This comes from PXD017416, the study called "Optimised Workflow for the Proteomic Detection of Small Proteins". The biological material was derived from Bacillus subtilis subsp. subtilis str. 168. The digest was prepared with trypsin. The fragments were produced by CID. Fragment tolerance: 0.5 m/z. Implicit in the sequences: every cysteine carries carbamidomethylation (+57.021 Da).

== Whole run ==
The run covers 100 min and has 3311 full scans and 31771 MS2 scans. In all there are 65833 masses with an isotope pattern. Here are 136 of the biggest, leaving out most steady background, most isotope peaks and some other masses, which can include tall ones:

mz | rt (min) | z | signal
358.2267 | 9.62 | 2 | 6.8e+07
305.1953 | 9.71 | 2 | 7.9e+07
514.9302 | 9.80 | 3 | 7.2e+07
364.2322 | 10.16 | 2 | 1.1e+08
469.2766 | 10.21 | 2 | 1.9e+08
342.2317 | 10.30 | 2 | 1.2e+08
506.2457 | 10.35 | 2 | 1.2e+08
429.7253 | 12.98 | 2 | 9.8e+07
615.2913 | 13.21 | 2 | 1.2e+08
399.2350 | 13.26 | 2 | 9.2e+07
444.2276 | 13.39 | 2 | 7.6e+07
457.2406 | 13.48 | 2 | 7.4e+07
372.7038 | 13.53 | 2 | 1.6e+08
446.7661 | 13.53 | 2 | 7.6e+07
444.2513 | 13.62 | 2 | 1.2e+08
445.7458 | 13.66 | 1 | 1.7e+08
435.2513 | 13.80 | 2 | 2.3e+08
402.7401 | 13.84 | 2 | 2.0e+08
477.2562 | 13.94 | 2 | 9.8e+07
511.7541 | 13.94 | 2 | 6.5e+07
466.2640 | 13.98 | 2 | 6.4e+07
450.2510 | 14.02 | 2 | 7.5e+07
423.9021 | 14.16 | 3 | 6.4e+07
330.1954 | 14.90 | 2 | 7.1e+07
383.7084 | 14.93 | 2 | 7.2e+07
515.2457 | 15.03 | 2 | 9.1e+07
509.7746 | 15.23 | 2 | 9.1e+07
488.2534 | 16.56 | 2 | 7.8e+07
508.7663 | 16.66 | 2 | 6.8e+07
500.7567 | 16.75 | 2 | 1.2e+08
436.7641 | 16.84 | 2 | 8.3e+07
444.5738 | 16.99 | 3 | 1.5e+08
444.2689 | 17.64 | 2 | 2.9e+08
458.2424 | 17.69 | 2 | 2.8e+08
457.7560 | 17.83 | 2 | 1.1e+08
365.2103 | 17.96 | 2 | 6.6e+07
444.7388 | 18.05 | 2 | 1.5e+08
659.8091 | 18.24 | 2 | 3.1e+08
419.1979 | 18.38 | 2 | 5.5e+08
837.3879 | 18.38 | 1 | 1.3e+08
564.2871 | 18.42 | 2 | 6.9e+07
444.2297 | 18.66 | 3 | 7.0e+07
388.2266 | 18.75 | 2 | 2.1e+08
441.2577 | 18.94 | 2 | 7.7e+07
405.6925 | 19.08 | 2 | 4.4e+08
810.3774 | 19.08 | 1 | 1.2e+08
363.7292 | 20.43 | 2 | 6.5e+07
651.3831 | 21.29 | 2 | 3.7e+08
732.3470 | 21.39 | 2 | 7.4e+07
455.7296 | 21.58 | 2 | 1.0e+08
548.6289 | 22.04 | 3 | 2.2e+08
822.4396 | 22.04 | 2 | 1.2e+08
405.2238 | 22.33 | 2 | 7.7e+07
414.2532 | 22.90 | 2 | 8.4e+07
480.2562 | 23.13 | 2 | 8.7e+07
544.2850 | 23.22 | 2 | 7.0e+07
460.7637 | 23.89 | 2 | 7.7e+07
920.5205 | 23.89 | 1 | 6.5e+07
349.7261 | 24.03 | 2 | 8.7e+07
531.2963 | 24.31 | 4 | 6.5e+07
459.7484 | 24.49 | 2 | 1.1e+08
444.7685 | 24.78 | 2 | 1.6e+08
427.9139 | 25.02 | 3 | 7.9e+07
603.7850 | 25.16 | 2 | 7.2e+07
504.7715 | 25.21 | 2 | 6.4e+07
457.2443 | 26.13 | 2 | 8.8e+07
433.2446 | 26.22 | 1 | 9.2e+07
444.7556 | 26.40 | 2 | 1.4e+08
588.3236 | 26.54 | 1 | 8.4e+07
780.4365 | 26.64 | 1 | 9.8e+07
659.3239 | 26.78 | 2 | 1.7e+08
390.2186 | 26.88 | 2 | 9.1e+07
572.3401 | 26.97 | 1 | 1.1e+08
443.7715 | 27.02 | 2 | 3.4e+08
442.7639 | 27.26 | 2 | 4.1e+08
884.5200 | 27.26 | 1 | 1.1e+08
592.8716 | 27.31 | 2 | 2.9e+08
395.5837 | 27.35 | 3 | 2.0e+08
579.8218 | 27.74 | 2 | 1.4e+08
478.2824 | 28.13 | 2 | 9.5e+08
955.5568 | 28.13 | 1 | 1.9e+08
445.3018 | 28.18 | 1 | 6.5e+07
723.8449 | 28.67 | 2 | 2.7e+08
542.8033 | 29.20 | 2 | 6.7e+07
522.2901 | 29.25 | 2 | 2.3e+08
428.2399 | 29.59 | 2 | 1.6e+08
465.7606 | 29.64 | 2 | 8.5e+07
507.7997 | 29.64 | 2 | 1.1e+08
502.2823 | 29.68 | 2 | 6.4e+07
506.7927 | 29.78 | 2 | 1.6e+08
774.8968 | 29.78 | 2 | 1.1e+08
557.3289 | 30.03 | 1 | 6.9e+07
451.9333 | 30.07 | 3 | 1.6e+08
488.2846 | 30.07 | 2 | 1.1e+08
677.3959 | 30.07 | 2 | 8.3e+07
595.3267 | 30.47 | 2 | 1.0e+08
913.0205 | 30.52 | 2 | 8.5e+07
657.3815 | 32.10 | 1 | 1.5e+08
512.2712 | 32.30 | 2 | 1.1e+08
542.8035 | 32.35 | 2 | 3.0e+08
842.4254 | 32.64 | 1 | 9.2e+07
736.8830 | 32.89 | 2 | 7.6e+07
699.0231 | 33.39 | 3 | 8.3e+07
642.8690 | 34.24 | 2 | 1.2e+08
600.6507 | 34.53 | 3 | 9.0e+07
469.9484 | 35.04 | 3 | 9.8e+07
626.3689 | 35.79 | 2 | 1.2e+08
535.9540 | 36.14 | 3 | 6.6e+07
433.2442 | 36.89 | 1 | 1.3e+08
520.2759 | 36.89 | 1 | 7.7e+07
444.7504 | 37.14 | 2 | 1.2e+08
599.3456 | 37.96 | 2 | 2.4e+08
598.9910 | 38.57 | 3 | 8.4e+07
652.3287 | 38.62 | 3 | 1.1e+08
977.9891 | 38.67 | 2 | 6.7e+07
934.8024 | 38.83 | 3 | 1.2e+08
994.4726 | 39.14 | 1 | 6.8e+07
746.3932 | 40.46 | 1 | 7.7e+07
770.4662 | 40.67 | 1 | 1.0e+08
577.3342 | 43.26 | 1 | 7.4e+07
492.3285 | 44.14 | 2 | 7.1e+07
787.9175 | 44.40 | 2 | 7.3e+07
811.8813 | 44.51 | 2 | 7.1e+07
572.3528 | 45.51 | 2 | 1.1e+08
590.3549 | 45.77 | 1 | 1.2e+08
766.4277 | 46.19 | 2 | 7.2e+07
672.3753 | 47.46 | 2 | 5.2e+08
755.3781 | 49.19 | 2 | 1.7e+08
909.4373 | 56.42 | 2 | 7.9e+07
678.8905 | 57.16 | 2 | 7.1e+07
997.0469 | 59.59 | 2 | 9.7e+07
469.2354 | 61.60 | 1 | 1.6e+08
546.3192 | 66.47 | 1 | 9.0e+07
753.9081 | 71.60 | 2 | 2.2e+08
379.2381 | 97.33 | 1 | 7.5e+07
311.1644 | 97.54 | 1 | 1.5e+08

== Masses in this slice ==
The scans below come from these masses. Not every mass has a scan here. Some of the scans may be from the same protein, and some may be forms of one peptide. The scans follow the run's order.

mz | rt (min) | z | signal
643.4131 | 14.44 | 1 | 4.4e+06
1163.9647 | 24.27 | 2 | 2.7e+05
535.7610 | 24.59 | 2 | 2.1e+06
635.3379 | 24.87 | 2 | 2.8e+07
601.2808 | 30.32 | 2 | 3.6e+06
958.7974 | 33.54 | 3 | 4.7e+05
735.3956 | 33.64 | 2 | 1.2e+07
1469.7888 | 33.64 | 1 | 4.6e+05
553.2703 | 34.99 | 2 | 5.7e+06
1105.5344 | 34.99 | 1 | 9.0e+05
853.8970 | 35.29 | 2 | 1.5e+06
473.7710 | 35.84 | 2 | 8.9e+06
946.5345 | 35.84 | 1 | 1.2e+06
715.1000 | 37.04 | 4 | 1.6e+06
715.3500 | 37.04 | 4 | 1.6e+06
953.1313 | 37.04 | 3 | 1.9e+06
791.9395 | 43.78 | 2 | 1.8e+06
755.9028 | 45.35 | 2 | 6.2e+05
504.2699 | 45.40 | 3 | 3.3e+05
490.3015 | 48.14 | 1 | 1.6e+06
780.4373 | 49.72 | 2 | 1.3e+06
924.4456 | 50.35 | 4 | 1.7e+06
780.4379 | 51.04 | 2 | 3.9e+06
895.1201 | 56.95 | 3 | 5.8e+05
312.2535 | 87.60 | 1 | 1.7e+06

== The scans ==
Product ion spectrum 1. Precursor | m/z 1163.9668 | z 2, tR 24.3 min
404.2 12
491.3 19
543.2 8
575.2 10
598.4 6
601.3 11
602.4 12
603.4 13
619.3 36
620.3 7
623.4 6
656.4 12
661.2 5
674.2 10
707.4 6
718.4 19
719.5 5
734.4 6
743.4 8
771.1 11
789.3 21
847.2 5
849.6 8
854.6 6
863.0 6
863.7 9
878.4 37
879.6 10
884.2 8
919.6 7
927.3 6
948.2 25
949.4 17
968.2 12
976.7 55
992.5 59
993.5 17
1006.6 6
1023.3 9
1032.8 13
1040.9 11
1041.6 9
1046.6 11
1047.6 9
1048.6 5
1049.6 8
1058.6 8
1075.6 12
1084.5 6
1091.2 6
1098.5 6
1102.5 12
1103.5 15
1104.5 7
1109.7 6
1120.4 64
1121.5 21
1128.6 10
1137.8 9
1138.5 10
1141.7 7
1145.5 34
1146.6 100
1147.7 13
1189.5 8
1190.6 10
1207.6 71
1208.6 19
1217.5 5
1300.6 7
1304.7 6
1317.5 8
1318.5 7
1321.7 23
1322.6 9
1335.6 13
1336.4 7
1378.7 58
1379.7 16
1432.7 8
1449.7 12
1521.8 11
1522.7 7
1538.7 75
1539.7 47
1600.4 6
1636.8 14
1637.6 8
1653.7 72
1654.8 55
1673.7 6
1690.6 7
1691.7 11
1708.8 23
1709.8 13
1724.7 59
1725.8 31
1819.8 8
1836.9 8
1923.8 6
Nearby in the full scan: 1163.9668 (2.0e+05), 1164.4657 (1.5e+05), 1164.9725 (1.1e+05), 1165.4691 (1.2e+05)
Peptide matches:
- MDEGGLADCGNSQNCVQSCPK, 0.99
Marked peaks: y(3) +CPK (404.2), y(4) +S (491.3), y(5) +Q (619.3), y(6) +V (718.4), y(7) +C (878.4), y(8) +N (992.5), y(10) +SQ (1207.6), y(11) +N (1321.7), y(12) +G (1378.7), y(13) +C (1538.7), y(14) +D (1653.7), y(15) +A (1724.7), y(15)²⁺ (863.0), y(16)²⁺ +L (919.6), y(17)²⁺ +G (948.2), y(18)²⁺ +G (976.7), y(19)²⁺ +E (1040.9), y(20)²⁺ +D (1098.5), b(6) (603.4), b(7) +A (674.2), b(8) +D (789.3), b(9) +C (949.4), b(11) +GN (1120.4), b(13) +SQ (1335.6), b(14) +N (1449.7), b(16) +CV (1708.8), b(17) +Q (1836.9), b(18) +S (1923.8), y(5)-H2O (601.3), y(5)-NH3 (602.4), y(11)-NH3 (1304.7), y(14)-NH3 (1636.8), b(7)-H2O (656.4), b(12)-H2O (1189.5), b(13)-H2O (1317.5), b(16)-H2O (1690.6), b(16)-NH3 (1691.7), a(6) (575.2), b(11)-H2O or y(9)-H2O (1102.5), b(11)-NH3 or y(9)-NH3 (1103.5), y(10)-NH3 or b(12)-NH3 (1190.6), y(16)-H2O or b(17)-NH3 (1819.8), y(5) iso1 (620.3), y(6) iso1 (719.5), y(7) iso1 (879.6), y(8) iso1 (993.5), b(11) iso1 (1121.5), y(10) iso1 (1208.6), y(11) iso1 (1322.6), y(12) iso1 (1379.7), y(13) iso1 (1539.7), y(14)-NH3 iso1 (1637.6), y(14) iso1 (1654.8), b(16) iso1 (1709.8), y(15) iso1 (1725.8)

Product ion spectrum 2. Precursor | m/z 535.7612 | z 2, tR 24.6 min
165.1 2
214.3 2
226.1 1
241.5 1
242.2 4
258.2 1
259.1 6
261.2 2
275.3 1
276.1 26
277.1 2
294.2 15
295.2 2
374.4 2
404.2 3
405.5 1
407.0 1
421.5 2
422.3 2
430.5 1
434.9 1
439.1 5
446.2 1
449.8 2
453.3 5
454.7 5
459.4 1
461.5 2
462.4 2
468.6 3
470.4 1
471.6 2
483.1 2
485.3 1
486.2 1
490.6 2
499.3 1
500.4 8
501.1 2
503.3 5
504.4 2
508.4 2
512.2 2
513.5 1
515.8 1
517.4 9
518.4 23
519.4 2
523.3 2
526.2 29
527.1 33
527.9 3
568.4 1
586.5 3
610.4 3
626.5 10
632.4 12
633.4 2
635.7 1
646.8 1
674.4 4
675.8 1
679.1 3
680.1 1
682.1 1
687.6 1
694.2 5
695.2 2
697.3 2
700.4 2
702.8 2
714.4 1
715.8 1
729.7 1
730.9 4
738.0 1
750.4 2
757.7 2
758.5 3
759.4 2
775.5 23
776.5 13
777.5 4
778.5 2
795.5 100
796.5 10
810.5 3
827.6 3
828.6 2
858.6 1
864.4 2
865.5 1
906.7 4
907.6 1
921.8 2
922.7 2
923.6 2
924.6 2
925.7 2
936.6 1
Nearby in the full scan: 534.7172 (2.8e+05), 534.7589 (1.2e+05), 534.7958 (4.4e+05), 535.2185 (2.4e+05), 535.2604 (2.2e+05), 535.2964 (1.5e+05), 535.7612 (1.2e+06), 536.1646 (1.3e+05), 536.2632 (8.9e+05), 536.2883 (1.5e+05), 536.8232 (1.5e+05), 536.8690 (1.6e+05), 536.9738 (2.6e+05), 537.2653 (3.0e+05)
Peptide matches:
- FQYEELNK, 0.99
Marked peaks: y(2) +NK (261.2), y(3) +L (374.4), y(4) +E (503.3), y(5) +E (632.4), y(6) +Y (795.5), y(7) +Q (923.6), y(7)²⁺ (462.4), b(2) +FQ (276.1), b(3) +Y (439.1), b(6) +EEL (810.5), b(2)-NH3 (259.1), prec-H2O²⁺ (527.1), y(4) iso1 (504.4), y(5) iso1 (633.4), y(6) iso1 (796.5)

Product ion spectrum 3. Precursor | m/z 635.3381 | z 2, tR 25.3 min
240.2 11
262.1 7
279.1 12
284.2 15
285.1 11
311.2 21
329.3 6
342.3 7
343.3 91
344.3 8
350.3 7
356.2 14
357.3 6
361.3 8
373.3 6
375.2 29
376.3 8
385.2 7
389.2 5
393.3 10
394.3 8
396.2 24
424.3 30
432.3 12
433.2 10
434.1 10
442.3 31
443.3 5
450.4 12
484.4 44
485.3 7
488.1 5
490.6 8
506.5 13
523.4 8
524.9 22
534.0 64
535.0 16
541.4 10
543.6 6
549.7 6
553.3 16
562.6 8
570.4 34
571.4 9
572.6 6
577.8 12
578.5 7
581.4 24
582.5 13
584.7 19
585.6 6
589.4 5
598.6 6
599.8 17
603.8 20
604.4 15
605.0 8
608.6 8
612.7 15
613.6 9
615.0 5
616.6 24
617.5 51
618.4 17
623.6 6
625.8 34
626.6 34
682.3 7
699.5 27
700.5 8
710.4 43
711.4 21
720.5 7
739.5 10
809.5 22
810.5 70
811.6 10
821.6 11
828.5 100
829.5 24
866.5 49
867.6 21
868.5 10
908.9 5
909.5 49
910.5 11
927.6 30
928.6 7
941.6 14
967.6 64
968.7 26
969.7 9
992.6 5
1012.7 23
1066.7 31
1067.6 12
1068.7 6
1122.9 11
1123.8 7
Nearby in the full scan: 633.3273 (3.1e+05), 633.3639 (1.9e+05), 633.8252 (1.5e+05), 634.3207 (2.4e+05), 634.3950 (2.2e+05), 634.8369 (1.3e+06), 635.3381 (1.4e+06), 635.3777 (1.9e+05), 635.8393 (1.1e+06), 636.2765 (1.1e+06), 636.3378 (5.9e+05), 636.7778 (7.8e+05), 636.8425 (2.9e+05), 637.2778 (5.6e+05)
Peptide matches:
- EQAIEEGAVPVK, 0.99
Marked peaks: y(3) +PVK (343.3), y(6) +GAV (570.4), y(7) +E (699.5), y(7)²⁺ (350.3), y(8) +E (828.5), y(9) +I (941.6), y(10) +A (1012.7), b(3) +EQA (329.3), b(9) (927.6), b(2)-H2O (240.2), b(3)-H2O (311.2), b(5)-H2O (553.3), b(4)-H2O or y(4)-H2O (424.3), y(4) or b(4) (442.3), prec-H2O²⁺ (626.6), y(8) iso1 (829.5), b(9) iso1 (928.6)

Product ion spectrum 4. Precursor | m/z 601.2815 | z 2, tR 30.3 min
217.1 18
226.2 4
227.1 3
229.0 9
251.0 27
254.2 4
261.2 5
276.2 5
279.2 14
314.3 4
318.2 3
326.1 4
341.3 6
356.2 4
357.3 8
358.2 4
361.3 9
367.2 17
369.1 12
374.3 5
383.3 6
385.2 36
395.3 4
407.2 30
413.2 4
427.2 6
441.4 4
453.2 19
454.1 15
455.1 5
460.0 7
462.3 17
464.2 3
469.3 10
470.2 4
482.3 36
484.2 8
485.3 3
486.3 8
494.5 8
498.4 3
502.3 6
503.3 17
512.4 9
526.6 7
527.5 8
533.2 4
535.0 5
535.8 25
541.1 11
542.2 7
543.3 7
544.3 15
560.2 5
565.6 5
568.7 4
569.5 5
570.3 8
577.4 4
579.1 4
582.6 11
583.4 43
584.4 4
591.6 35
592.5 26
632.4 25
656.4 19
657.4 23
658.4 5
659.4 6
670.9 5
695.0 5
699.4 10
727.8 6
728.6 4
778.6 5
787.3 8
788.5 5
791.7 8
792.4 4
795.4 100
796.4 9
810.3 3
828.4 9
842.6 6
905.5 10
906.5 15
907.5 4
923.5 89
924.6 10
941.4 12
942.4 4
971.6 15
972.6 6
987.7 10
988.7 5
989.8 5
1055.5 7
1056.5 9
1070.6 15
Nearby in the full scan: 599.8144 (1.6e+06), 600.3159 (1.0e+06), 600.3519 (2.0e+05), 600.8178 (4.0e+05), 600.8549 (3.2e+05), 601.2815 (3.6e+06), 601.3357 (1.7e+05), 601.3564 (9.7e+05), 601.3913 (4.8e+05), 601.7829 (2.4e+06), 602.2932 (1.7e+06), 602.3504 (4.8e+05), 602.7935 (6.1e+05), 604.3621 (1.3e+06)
Against scan 2, this peptide measures about 131.04 Da heavier. Shared peaks include that scan's y(3), y(4), y(5), y(6), y(7) and y(7)²⁺. Moved by the same mass: that scan's b(2) to 407.2 (b(3) here), b(3) to 570.3 (b(4) here), b(6) to 941.4 (b(7) here).
Peptide matches:
- MFQYEELNK, 0.99
Marked peaks: y(3) +LNK (374.3), y(4) +E (503.3), y(5) +E (632.4), y(6) +Y (795.4), y(7) +Q (923.5), y(7)²⁺ (462.3), y(8) +F (1070.6), y(8)²⁺ (535.8), b(2) +MF (279.2), b(3) +Q (407.2), b(4) +Y (570.3), b(5) +E (699.4), b(6) +E (828.4), b(7) +L (941.4), b(8) +N (1055.5), y(3)-NH3 (357.3), y(4)-NH3 (486.3), b(6)-H2O (810.3), y(6) iso1 (796.4), y(7) iso1 (924.6), b(7) iso1 (942.4)

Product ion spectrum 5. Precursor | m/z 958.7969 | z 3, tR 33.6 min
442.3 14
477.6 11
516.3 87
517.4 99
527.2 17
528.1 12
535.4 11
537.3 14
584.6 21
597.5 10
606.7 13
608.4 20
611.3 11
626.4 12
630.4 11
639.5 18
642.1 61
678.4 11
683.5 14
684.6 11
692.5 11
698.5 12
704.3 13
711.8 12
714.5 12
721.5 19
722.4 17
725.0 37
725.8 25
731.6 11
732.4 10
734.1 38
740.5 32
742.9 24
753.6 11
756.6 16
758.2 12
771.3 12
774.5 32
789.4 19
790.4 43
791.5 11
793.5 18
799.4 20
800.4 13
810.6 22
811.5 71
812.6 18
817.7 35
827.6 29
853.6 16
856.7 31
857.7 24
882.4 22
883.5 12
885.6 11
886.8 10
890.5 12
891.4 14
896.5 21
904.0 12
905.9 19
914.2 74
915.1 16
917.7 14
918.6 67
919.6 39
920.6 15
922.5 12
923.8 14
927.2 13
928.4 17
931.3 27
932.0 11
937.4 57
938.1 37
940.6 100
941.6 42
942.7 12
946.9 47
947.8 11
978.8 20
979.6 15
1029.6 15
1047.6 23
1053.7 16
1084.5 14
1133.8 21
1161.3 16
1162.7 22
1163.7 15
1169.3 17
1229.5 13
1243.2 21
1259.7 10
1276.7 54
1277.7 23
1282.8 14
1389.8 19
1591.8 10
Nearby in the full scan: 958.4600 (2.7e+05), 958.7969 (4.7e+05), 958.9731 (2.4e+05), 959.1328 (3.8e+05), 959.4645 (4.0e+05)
Peptide matches:
- RIETGM[+15.9949]IHVNDTTINDEPNVAFGGEK at M+1, 0.80
Marked peaks: y(5) (537.3), y(6) +A (608.4), y(9) +PNV (918.6), y(10) +E (1047.6), y(11) +D (1162.7), y(12) +N (1276.7), y(13) +I (1389.8), y(15) +TT (1591.8), b(7) (817.7), b(9) +HV (1053.7), b(10)²⁺ +N (584.6), b(11) +D (1282.8), b(11)²⁺ (642.1), b(12)²⁺ +T (692.5), b(13)²⁺ +T (742.9), b(15)²⁺ +IN (856.7), b(16)²⁺ +D (914.2), b(17)²⁺ +E (978.8), b(19)²⁺ +PN (1084.5), b(20)²⁺ +V (1133.8), b(21)²⁺ +A (1169.3), y(12)-NH3 (1259.7), b(13)-H2O²⁺ (734.1), b(14)²⁺ or b(7)-H2O (799.4), y(9) iso1 (919.6), y(11) iso1 (1163.7), y(12) iso1 (1277.7)

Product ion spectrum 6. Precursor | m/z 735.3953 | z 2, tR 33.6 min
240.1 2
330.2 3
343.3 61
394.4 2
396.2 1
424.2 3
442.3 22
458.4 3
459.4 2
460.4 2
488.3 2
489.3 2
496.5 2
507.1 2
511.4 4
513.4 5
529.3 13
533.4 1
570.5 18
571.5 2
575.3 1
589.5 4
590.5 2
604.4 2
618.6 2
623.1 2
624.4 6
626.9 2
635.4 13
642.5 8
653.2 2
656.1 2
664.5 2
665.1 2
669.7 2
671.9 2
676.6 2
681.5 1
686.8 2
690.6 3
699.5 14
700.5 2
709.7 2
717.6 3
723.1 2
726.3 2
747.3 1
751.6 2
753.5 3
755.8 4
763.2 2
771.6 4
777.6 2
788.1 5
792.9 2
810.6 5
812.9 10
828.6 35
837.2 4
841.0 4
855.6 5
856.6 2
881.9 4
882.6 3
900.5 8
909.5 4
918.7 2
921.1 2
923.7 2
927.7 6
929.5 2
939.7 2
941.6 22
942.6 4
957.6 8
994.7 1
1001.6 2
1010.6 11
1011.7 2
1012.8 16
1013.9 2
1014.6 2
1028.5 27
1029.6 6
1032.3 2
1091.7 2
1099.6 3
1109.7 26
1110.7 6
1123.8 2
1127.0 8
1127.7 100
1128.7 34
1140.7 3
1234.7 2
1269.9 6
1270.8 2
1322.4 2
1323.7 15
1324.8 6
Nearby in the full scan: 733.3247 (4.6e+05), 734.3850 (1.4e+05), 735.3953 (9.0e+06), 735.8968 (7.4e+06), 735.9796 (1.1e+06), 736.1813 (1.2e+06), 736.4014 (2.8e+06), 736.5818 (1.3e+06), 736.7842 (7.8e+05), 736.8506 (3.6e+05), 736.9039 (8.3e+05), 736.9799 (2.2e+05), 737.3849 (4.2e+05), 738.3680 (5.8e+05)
Against scan 3, the neutral mass is about 200.11 Da heavier. Recurring here: scan 3's y(3), y(6), y(7), y(8), y(9) and y(10). Moved by the same mass: that scan's b(3) to 529.3 (b(5) here), b(9) to 1127.7 (b(11) here).
Peptide matches:
- TVEQAIEEGAVPVK, 0.99
Marked peaks: y(3) +PVK (343.3), y(4) +V (442.3), y(5) +A (513.4), y(6) +G (570.5), y(7) +E (699.5), y(8) +E (828.6), y(9) +I (941.6), y(10) +A (1012.8), y(11) +Q (1140.7), y(12) +E (1269.9), y(12)²⁺ (635.4), b(3) +TVE (330.2), b(4) +Q (458.4), b(5) +A (529.3), b(6) +I (642.5), b(7) +E (771.6), b(8) +E (900.5), b(9) +G (957.6), b(10) +A (1028.5), b(11) +V (1127.7), b(13) +PV (1323.7), y(5)-NH3 (496.5), y(8)-H2O (810.6), b(5)-H2O (511.4), b(6)-H2O (624.4), b(7)-H2O (753.5), b(8)-H2O (882.6), b(9)-H2O (939.7), b(10)-H2O (1010.6), b(11)-H2O (1109.7), a(11) (1099.6), y(6) iso1 (571.5), y(7) iso1 (700.5), y(9) iso1 (942.6), b(10)-H2O iso1 (1011.7), y(10) iso1 (1013.9), b(10) iso1 (1029.6), b(11) iso1 (1128.7), y(12) iso1 (1270.8), b(13) iso1 (1324.8)

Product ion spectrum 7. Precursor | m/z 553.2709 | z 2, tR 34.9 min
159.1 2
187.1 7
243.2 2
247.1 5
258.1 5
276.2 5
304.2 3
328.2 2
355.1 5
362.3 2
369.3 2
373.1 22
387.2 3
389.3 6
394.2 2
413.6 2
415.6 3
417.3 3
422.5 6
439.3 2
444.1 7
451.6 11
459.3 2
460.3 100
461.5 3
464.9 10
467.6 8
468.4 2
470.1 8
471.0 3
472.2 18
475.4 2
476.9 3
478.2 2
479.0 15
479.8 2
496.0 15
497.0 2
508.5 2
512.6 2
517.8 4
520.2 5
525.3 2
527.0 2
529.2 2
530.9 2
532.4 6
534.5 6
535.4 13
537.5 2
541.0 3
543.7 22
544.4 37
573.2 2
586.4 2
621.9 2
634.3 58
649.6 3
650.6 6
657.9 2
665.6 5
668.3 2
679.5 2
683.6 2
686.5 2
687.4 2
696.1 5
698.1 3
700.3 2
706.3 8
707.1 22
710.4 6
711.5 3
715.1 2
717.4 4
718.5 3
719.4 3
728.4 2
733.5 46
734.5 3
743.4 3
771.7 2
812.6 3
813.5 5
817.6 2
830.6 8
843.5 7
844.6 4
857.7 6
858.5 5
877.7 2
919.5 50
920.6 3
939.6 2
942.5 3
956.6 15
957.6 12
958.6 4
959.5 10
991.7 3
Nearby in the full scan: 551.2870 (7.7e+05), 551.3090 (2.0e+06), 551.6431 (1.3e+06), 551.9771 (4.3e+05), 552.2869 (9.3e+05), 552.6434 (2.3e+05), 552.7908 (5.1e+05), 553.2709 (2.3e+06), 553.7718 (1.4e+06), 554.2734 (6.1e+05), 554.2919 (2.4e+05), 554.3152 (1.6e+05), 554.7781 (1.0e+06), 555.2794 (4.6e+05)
Peptide matches:
- WDAVNPFEK, 0.98
Marked peaks: y(2) +EK (276.2), y(5) +NPF (634.3), y(6) +V (733.5), y(8) +DA (919.5), y(8)²⁺ (460.3), b(3) +WDA (373.1), b(4) +V (472.2), b(5) +N (586.4), b(7) +PF (830.6), b(8) +E (959.5), b(3)-H2O (355.1), b(7)-NH3 (813.5), b(8)-NH3 (942.5), prec-H2O²⁺ (544.4), y(6) iso1 (734.5), y(8) iso1 (920.6)

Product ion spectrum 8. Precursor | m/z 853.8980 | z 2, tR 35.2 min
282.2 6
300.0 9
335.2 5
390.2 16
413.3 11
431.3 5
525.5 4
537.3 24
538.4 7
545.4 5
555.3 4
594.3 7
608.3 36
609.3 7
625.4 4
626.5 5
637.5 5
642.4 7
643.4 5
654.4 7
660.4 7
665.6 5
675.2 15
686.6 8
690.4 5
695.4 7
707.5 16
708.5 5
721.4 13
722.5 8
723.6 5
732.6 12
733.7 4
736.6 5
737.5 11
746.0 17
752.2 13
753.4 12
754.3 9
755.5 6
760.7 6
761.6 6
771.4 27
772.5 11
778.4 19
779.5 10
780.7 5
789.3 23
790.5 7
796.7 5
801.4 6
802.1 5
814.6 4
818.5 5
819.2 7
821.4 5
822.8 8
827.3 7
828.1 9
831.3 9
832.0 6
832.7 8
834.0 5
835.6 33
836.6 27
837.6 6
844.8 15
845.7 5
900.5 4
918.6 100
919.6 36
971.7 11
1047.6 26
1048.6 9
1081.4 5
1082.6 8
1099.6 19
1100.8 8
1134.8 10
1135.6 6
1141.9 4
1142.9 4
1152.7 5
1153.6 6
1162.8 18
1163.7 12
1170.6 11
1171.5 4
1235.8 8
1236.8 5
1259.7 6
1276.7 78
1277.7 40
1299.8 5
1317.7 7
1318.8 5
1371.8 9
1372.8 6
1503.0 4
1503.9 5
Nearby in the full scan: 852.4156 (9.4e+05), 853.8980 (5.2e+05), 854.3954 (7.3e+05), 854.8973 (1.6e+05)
Peptide matches:
- DTTINDEPNVAFGGEK, 0.99
Marked peaks: y(4) (390.2), y(5) +F (537.3), y(6) +A (608.3), y(7) +V (707.5), y(8) +N (821.4), y(9) +P (918.6), y(10) +E (1047.6), y(11) +D (1162.8), y(12) +N (1276.7), y(14)²⁺ +TI (746.0), b(4) (431.3), b(5) +N (545.4), b(6) +D (660.4), b(7) +E (789.3), b(10) +PNV (1099.6), b(11) +A (1170.6), b(12) +F (1317.7), y(7)-NH3 (690.4), y(9)-H2O (900.5), y(12)-NH3 (1259.7), y(13)-H2O²⁺ (686.6), b(4)-H2O (413.3), b(6)-H2O (642.4), b(7)-H2O (771.4), b(10)-NH3 (1082.6), b(11)-H2O (1152.7), b(11)-NH3 (1153.6), b(12)-H2O (1299.8), prec-H2O²⁺ (844.8), y(5) iso1 (538.4), y(6) iso1 (609.3), y(7) iso1 (708.5), b(7)-H2O iso1 (772.5), b(7) iso1 (790.5), y(9) iso1 (919.6), y(10) iso1 (1048.6), b(10) iso1 (1100.8), y(11) iso1 (1163.7), b(11) iso1 (1171.5), y(12) iso1 (1277.7), b(12) iso1 (1318.8)

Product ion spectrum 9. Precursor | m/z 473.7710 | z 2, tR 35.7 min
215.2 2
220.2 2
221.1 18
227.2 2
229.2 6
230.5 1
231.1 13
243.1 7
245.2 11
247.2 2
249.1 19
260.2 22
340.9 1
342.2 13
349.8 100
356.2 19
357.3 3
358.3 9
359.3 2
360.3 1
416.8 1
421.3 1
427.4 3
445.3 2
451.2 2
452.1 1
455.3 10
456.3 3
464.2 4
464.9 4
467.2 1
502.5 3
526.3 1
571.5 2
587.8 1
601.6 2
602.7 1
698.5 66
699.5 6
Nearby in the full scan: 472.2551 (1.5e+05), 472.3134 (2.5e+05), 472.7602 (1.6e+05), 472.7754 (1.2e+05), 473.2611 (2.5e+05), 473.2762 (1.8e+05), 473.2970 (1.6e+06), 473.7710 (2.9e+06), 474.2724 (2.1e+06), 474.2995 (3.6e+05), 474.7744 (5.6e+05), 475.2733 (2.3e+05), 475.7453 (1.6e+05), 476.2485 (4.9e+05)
Peptide matches:
- TFPVVRDL, 0.98
Marked peaks: y(4) (502.5), y(6) +PV (698.5), y(6)²⁺ (349.8), b(2) +TF (249.1), y(2)-H2O (229.2), b(2)-H2O (231.1), b(4)-H2O (427.4), a(2) (221.1), y(6) iso1 (699.5)

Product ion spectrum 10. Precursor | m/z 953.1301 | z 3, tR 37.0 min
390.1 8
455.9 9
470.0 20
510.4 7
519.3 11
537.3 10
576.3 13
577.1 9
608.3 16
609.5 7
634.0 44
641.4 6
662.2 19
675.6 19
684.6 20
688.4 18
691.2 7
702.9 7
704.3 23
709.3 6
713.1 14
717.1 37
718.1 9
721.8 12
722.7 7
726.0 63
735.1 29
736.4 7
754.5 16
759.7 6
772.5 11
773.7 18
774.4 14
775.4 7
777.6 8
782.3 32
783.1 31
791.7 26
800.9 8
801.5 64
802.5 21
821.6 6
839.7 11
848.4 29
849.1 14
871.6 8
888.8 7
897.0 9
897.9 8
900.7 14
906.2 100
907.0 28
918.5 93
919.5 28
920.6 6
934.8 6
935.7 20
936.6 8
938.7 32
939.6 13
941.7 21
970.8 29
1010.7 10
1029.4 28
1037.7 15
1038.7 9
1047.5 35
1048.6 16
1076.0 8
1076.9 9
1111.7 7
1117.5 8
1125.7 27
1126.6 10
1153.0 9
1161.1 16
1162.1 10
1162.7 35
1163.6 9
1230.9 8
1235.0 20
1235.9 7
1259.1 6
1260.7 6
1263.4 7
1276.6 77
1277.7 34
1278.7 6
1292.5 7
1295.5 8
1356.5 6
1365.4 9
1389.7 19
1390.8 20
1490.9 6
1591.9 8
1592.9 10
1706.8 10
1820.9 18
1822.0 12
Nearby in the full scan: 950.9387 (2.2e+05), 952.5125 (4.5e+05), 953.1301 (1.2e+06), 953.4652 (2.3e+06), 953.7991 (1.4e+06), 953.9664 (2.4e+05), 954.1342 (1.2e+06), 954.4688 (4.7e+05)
Relative to scan 8, this peptide measures about 1150.59 Da heavier. The peaks in common include scan 8's y(5), y(6), y(8), y(9), y(10), y(11) and y(12).
Peptide matches:
- RIETGMIHVNDTTINDEPNVAFGGEK, 0.99
Marked peaks: y(5) (537.3), y(6) +A (608.3), y(8) +NV (821.6), y(9) +P (918.5), y(10) +E (1047.5), y(11) +D (1162.7), y(12) +N (1276.6), y(13) +I (1389.7), y(14) +T (1490.9), y(15) +T (1591.9), y(16) +D (1706.8), y(17) +N (1820.9), b(6) (688.4), b(7) +I (801.5), b(8) +H (938.7), b(8)²⁺ (470.0), b(9) +V (1037.7), b(11)²⁺ +ND (634.0), b(12)²⁺ +T (684.6), b(13)²⁺ +T (735.1), b(14)²⁺ +I (791.7), b(15)²⁺ +N (848.4), b(16)²⁺ +D (906.2), b(17)²⁺ +E (970.8), b(19)²⁺ +PN (1076.0), b(20)²⁺ +V (1125.7), b(21)²⁺ +A (1161.1), b(22)²⁺ +F (1235.0), b(23)²⁺ +G (1263.4), b(25)²⁺ +GE (1356.5), b(13)-H2O²⁺ (726.0), b(16)-H2O²⁺ (897.0), y(5)-H2O or b(9)²⁺ (519.3), y(6) iso1 (609.5), b(7) iso1 (802.5), y(9) iso1 (919.5), b(8) iso1 (939.6), b(9) iso1 (1038.7), y(10) iso1 (1048.6), y(11) iso1 (1163.6), y(12) iso1 (1277.7), y(13) iso1 (1390.8), y(15) iso1 (1592.9), y(17) iso1 (1822.0)

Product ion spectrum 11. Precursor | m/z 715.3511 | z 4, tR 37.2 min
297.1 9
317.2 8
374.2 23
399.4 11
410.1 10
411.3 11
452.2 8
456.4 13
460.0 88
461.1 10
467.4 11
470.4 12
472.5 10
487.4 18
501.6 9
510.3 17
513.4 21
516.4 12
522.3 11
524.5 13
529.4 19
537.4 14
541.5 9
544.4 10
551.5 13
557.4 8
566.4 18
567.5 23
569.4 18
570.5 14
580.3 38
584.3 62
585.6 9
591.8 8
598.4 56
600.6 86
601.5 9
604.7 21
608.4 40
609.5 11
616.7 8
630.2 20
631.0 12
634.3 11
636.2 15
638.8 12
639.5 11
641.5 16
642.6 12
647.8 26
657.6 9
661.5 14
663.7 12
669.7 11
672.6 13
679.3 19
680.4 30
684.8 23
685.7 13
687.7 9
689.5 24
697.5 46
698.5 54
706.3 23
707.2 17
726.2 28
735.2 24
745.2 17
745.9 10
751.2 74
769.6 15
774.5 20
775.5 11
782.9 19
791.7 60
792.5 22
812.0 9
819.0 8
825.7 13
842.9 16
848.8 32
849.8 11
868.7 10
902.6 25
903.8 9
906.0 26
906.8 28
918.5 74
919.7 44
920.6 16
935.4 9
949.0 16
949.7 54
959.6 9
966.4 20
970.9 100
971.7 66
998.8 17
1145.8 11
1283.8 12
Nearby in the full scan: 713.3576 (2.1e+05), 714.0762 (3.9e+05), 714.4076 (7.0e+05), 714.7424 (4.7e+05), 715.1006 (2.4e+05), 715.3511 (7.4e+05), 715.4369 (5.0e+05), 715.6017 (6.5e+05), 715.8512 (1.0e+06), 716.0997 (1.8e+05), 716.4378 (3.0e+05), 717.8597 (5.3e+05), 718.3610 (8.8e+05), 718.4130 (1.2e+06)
Peptide matches:
- RIETGMIHVN[+0.9840]DTTINDEPNVAFGGEK, 0.35
- RIETGMIHVNDTTINDEPNVAFGGEK at M+1, 0.35
Marked peaks (top candidate): y(5) (537.4), y(6) +A (608.4), y(9) +PNV (918.5), y(9)²⁺ (460.0), y(14)²⁺ (745.9), b(3) +RIE (399.4), b(5) +TG (557.4), b(14)²⁺ (791.7), b(15)²⁺ +N (848.8), b(17)²⁺ +DE (970.9), b(18)³⁺ +P (680.4), b(20)³⁺ +NV (751.2), y(6) iso1 (609.5), y(9) iso1 (919.7)

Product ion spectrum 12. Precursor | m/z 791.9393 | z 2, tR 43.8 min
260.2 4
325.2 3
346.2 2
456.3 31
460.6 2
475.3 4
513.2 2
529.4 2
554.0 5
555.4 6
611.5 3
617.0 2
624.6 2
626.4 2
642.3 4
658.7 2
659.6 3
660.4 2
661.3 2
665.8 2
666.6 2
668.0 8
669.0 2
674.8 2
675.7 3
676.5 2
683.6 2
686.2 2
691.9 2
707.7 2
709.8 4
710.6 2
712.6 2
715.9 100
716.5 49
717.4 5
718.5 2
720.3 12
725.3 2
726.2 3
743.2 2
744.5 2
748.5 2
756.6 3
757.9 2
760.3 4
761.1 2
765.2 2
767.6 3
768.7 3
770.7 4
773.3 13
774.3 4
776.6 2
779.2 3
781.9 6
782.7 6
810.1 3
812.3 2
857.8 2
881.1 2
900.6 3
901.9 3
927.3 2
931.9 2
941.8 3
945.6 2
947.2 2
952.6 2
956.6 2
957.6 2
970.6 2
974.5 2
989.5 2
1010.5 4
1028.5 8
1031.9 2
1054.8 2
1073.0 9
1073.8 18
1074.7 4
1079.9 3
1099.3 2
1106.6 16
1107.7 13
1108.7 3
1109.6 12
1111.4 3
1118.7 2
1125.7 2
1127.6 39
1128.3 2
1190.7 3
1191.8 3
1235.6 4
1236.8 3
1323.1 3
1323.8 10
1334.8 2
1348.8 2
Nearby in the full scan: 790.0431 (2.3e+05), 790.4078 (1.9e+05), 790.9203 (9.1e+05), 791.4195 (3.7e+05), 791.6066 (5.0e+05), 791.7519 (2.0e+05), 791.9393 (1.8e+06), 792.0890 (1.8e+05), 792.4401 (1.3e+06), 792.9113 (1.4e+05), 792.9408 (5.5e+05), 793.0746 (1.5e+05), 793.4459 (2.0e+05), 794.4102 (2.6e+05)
Compared with scan 6, the neutral mass is about 113.09 Da heavier. Shared peaks include scan 6's b(6), b(10), b(11) and b(13). Moved by the same mass, divided by the ion's charge: scan 6's y(3) to 456.3 (y(4) here), y(4) to 555.4 (y(5) here), y(9) to 1054.8 (y(10) here), y(10) to 1125.7 (y(11) here), y(12)²⁺ to 691.9 (y(13)²⁺ here).
Peptide matches:
- TVEQAIEEGAVPVKL, 0.99
Marked peaks: y(2) +KL (260.2), y(4) +PV (456.3), y(5) +V (555.4), y(10) (1054.8), y(11) +A (1125.7), y(13)²⁺ +EQ (691.9), b(6) (642.3), b(10) (1028.5), b(11) +V (1127.6), b(13) +PV (1323.8), y(12)-H2O (1235.6), b(10)-H2O (1010.5), b(11)-H2O (1109.6)

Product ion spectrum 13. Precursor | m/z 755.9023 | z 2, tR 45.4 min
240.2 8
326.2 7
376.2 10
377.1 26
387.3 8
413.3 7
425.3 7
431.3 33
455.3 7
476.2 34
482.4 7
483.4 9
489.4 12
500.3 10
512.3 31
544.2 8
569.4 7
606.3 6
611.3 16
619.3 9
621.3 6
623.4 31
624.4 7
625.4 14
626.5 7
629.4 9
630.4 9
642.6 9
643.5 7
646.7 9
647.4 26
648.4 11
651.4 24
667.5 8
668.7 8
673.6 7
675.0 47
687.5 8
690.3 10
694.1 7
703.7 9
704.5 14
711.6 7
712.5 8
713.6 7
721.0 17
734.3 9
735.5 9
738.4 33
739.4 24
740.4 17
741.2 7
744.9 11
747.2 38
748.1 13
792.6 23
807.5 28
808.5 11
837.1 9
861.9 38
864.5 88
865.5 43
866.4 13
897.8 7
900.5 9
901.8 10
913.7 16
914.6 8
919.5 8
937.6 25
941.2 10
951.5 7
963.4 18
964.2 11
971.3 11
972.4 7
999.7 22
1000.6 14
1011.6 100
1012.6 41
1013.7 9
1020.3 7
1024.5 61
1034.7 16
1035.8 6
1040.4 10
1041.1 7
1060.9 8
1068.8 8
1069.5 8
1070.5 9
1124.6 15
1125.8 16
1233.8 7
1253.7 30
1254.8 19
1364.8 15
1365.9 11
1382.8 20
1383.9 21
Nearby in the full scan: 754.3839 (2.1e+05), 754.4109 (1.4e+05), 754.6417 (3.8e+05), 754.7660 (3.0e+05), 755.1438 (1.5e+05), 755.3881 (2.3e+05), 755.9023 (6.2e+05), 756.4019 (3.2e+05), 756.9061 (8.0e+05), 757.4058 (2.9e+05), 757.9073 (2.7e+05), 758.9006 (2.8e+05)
Peptide matches:
- KEELFGPVVSFMK, 0.99
Marked peaks: y(3) +FMK (425.3), y(4) +S (512.3), y(5) +V (611.3), y(7) +PV (807.5), y(8) +G (864.5), y(9) +F (1011.6), y(10) +L (1124.6), y(11) +E (1253.7), y(12) +E (1382.8), b(3) +KEE (387.3), b(4) +L (500.3), b(5) +F (647.4), b(6) +G (704.5), b(8) +PV (900.5), b(9) +V (999.7), b(11) +SF (1233.8), b(12) +M (1364.8), b(2)-H2O (240.2), b(4)-H2O (482.4), b(4)-NH3 (483.4), b(5)-H2O (629.4), b(5)-NH3 (630.4), b(10)-H2O (1068.8), b(10)-NH3 (1069.5), prec-H2O²⁺ (747.2), b(5) iso1 (648.4), y(7) iso1 (808.5), y(8) iso1 (865.5), b(9) iso1 (1000.6), y(9) iso1 (1012.6), y(11) iso1 (1254.8), b(12) iso1 (1365.9), y(12) iso1 (1383.9)

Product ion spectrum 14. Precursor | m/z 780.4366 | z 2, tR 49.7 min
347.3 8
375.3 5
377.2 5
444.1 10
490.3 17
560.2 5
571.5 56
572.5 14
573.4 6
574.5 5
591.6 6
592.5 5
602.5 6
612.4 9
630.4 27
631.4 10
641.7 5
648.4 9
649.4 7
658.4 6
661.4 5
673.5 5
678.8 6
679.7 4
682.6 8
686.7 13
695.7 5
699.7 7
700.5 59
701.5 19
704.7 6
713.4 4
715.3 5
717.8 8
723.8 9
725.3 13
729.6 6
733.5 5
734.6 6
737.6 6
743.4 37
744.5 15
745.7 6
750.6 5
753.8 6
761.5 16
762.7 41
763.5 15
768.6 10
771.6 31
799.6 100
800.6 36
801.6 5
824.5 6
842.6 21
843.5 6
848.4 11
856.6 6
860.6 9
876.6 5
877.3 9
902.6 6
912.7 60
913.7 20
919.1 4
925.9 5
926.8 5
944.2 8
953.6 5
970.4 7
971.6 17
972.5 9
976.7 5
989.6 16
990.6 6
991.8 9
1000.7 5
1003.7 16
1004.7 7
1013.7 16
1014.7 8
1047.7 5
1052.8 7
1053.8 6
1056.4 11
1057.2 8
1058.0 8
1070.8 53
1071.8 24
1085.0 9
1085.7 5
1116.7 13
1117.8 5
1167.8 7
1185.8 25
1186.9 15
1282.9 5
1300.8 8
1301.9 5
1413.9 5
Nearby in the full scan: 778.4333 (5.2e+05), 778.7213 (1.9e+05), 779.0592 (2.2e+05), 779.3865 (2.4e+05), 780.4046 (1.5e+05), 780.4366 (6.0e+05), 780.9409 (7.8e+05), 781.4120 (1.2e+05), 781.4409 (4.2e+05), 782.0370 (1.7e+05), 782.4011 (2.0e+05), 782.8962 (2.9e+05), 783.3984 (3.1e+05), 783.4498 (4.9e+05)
Peptide matches:
- LGGFN[+0.9840]GTIVEPTILK, 0.99
Marked peaks: y(5) (571.5), y(6) +E (700.5), y(7) +V (799.6), y(8) +I (912.7), y(9) +T (1013.7), y(10) +G (1070.8), y(11) +N[+0.9840] (1185.8), b(4) (375.3), b(5) +N[+0.9840] (490.3), b(7) +GT (648.4), b(8) +I (761.5), b(9) +V (860.6), b(10) +E (989.6), b(13) +PTI (1300.8), b(14) +L (1413.9), y(10)-H2O (1052.8), y(11)-H2O (1167.8), b(7)-H2O (630.4), b(8)-H2O (743.4), b(9)-H2O (842.6), b(10)-H2O (971.6), a(4) (347.3), a(8) (733.5), prec-H2O²⁺ (771.6), y(5) iso1 (572.5), b(7)-H2O iso1 (631.4), y(6) iso1 (701.5), b(8)-H2O iso1 (744.5), y(7) iso1 (800.6), y(8) iso1 (913.7), b(10)-H2O iso1 (972.5), b(10) iso1 (990.6), y(9) iso1 (1014.7), y(10) iso1 (1071.8), y(11) iso1 (1186.9), b(13) iso1 (1301.9)

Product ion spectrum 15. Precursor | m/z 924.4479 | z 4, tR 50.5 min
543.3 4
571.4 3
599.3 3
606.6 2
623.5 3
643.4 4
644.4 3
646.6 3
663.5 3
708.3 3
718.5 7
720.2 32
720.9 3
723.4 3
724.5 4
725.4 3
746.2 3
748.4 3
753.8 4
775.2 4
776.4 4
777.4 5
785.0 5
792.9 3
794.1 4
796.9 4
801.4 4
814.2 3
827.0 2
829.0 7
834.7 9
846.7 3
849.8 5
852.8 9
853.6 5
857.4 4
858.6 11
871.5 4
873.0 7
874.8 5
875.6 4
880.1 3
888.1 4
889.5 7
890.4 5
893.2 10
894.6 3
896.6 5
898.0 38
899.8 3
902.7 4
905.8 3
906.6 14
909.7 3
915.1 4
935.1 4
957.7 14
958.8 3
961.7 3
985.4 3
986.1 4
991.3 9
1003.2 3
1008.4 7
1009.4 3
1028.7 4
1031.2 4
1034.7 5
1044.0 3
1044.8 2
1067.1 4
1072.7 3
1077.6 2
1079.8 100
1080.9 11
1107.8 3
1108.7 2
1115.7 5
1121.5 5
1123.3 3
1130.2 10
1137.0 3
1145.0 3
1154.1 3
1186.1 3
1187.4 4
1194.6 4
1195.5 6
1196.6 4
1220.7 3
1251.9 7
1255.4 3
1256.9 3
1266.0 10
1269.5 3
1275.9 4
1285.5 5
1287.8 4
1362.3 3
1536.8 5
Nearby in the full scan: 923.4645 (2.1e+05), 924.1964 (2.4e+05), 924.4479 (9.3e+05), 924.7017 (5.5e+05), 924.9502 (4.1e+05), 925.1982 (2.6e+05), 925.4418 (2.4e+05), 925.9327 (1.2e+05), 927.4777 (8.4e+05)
Peptide matches:
- FDSEDEAVDIANETPFGLSGAVHTSNLERGVAFAK at M+1, 0.90
Marked peaks: y(7) (748.4), y(19)²⁺ (957.7), y(21)²⁺ +PF (1079.8), y(21)³⁺ (720.2), y(22)²⁺ +T (1130.2), y(25)³⁺ +ANE (858.6), b(6) (723.4), b(8) +AV (893.2), b(9) +D (1008.4), b(10) +I (1121.5), y(25)-H2O³⁺ or y(25)-NH3³⁺ (852.8), y(29)³⁺ or b(9)-NH3 (991.3), b(9) iso1 (1009.4)

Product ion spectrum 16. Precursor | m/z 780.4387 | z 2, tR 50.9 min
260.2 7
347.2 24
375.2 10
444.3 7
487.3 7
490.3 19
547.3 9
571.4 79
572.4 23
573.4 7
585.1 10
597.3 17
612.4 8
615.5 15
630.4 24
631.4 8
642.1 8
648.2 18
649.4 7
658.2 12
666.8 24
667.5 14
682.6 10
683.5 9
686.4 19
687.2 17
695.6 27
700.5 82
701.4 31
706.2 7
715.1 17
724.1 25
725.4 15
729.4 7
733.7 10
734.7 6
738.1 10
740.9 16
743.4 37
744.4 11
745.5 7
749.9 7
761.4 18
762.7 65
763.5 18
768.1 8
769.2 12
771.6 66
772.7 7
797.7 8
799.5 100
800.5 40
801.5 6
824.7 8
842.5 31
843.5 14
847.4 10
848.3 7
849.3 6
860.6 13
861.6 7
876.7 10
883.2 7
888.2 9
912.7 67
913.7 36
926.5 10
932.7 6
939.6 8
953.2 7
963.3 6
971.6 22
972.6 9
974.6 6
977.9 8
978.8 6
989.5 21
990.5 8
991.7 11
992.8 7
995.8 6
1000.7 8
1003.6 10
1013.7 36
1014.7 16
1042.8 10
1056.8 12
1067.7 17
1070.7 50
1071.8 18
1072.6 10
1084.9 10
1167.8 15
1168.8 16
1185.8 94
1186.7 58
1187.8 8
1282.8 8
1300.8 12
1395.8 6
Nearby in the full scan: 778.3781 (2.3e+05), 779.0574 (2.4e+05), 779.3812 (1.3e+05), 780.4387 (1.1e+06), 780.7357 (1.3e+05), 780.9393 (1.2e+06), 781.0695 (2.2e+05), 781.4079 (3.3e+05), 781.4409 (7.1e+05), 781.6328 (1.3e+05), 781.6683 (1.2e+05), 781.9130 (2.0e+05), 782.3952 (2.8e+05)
Same precursor as scan 14. Shared peaks include scan 14's b(13), y(5), y(6), y(7), y(8), y(9), y(10) and y(11).
Peptide matches:
- LGGFN[+0.9840]GTIVEPTILK, 0.99
Marked peaks: y(2) +LK (260.2), y(5) +PTI (571.4), y(6) +E (700.5), y(7) +V (799.5), y(8) +I (912.7), y(9) +T (1013.7), y(10) +G (1070.7), y(11) +N[+0.9840] (1185.8), y(13)²⁺ +GF (695.6), y(14)²⁺ +G (724.1), b(4) (375.2), b(5) +N[+0.9840] (490.3), b(6) +G (547.3), b(7) +T (648.2), b(8) +I (761.4), b(9) +V (860.6), b(10) +E (989.5), b(13) +PTI (1300.8), y(9)-H2O (995.8), b(7)-H2O (630.4), b(8)-H2O (743.4), b(9)-H2O (842.5), b(10)-H2O (971.6), b(13)-H2O (1282.8), b(14)-H2O (1395.8), a(4) (347.2), prec-H2O²⁺ (771.6), y(5) iso1 (572.4), b(7) iso1 (649.4), y(6) iso1 (701.4), y(7) iso1 (800.5), b(9)-H2O iso1 (843.5), b(9) iso1 (861.6), y(8) iso1 (913.7), b(10)-H2O iso1 (972.6), b(10) iso1 (990.5), y(9) iso1 (1014.7), y(10) iso1 (1071.8), y(11) iso1 (1186.7)

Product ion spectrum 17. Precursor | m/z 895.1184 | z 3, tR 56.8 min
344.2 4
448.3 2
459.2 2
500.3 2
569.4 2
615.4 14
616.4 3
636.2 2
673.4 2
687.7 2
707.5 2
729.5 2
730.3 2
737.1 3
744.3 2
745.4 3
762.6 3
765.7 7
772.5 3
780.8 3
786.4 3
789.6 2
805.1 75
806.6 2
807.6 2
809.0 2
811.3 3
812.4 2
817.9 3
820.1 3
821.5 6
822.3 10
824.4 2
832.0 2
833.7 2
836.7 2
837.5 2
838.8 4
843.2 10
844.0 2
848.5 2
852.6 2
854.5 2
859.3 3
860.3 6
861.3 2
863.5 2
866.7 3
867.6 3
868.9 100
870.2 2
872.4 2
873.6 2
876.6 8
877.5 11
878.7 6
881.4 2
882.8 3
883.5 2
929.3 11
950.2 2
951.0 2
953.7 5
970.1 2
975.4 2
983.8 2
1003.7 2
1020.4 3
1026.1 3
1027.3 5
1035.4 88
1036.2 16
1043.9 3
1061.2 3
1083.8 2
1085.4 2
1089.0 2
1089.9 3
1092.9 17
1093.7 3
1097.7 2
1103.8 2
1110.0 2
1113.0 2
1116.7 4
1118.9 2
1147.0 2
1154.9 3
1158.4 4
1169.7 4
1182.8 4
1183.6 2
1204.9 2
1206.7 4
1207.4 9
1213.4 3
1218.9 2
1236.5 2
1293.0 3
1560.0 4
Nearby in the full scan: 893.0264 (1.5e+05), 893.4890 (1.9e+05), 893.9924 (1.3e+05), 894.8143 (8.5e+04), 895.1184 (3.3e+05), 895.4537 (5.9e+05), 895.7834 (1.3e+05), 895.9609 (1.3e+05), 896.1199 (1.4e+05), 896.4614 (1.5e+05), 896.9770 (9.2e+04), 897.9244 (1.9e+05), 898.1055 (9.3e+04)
Peptide matches:
- VGDPMDPDTIIGPLINSRQTDGLMK, 0.99
Marked peaks: y(13)²⁺ (737.1), y(15)²⁺ +IG (822.3), y(17)²⁺ +TI (929.3), y(20)²⁺ +DPD (1092.9), y(22)²⁺ +PM (1206.7), y(22)³⁺ (805.1), y(23)³⁺ +D (843.2), b(5) (500.3), b(6) +D (615.4), b(17)²⁺ (868.9), b(20)²⁺ +RQT (1061.2), y(9) or y(19)²⁺ (1035.4), b(6) iso1 (616.4)

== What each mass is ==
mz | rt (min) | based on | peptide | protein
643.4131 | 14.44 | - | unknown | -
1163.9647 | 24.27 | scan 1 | MDEGGLADCGNSQNCVQSCPK | sdhB
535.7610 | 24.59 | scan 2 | FQYEELNK | yfmT
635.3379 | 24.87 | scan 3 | EQAIEEGAVPVK | yfmT
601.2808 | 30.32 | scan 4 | MFQYEELNK | yfmT
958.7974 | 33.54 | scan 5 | RIETGM[+15.9949]IHVNDTTINDEPNVAFGGEK at M+1 (uncertain) | yfmT, if the peptide is right
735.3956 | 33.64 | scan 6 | TVEQAIEEGAVPVK | yfmT
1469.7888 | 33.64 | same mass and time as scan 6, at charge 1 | TVEQAIEEGAVPVK | yfmT
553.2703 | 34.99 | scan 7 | WDAVNPFEK | yfmT
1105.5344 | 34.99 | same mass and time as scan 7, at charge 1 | WDAVNPFEK | yfmT
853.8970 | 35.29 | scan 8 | DTTINDEPNVAFGGEK | yfmT
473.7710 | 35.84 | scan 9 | TFPVVRDL | sdhB
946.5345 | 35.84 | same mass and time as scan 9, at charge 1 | TFPVVRDL | sdhB
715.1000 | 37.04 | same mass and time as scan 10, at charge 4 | RIETGMIHVNDTTINDEPNVAFGGEK | yfmT
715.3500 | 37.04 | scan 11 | RIETGMIHVN[+0.9840]DTTINDEPNVAFGGEK (only a guess) | yfmT, if the peptide is right
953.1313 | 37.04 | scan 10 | RIETGMIHVNDTTINDEPNVAFGGEK | yfmT
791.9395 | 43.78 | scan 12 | TVEQAIEEGAVPVKL | yfmT
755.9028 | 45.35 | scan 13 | KEELFGPVVSFMK | yfmT
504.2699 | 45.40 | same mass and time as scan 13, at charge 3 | KEELFGPVVSFMK | yfmT
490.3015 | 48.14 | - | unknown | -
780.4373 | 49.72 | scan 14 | LGGFN[+0.9840]GTIVEPTILK | yfmT
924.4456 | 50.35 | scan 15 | FDSEDEAVDIANETPFGLSGAVHTSNLERGVAFAK at M+1 | yfmT
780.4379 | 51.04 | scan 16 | LGGFN[+0.9840]GTIVEPTILK | yfmT
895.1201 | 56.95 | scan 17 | VGDPMDPDTIIGPLINSRQTDGLMK | yfmT
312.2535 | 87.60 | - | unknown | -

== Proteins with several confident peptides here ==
- Scans 1 and 9: 2 peptides of Succinate dehydrogenase iron-sulfur subunit (sdhB, P08066). These scans cover residues 102-109 and 204-224 of its 253 residues.
- Scans 2, 3, 4, 6, 7, 8, 10, 12, 13, 14, 15, 16 and 17: 12 peptides of Benzaldehyde dehydrogenase YfmT (yfmT, O06478). These scans cover residues 1-9, 61-69, 316-369 and 379-452 of its 485 residues. Scans 5 and 11 may belong here too.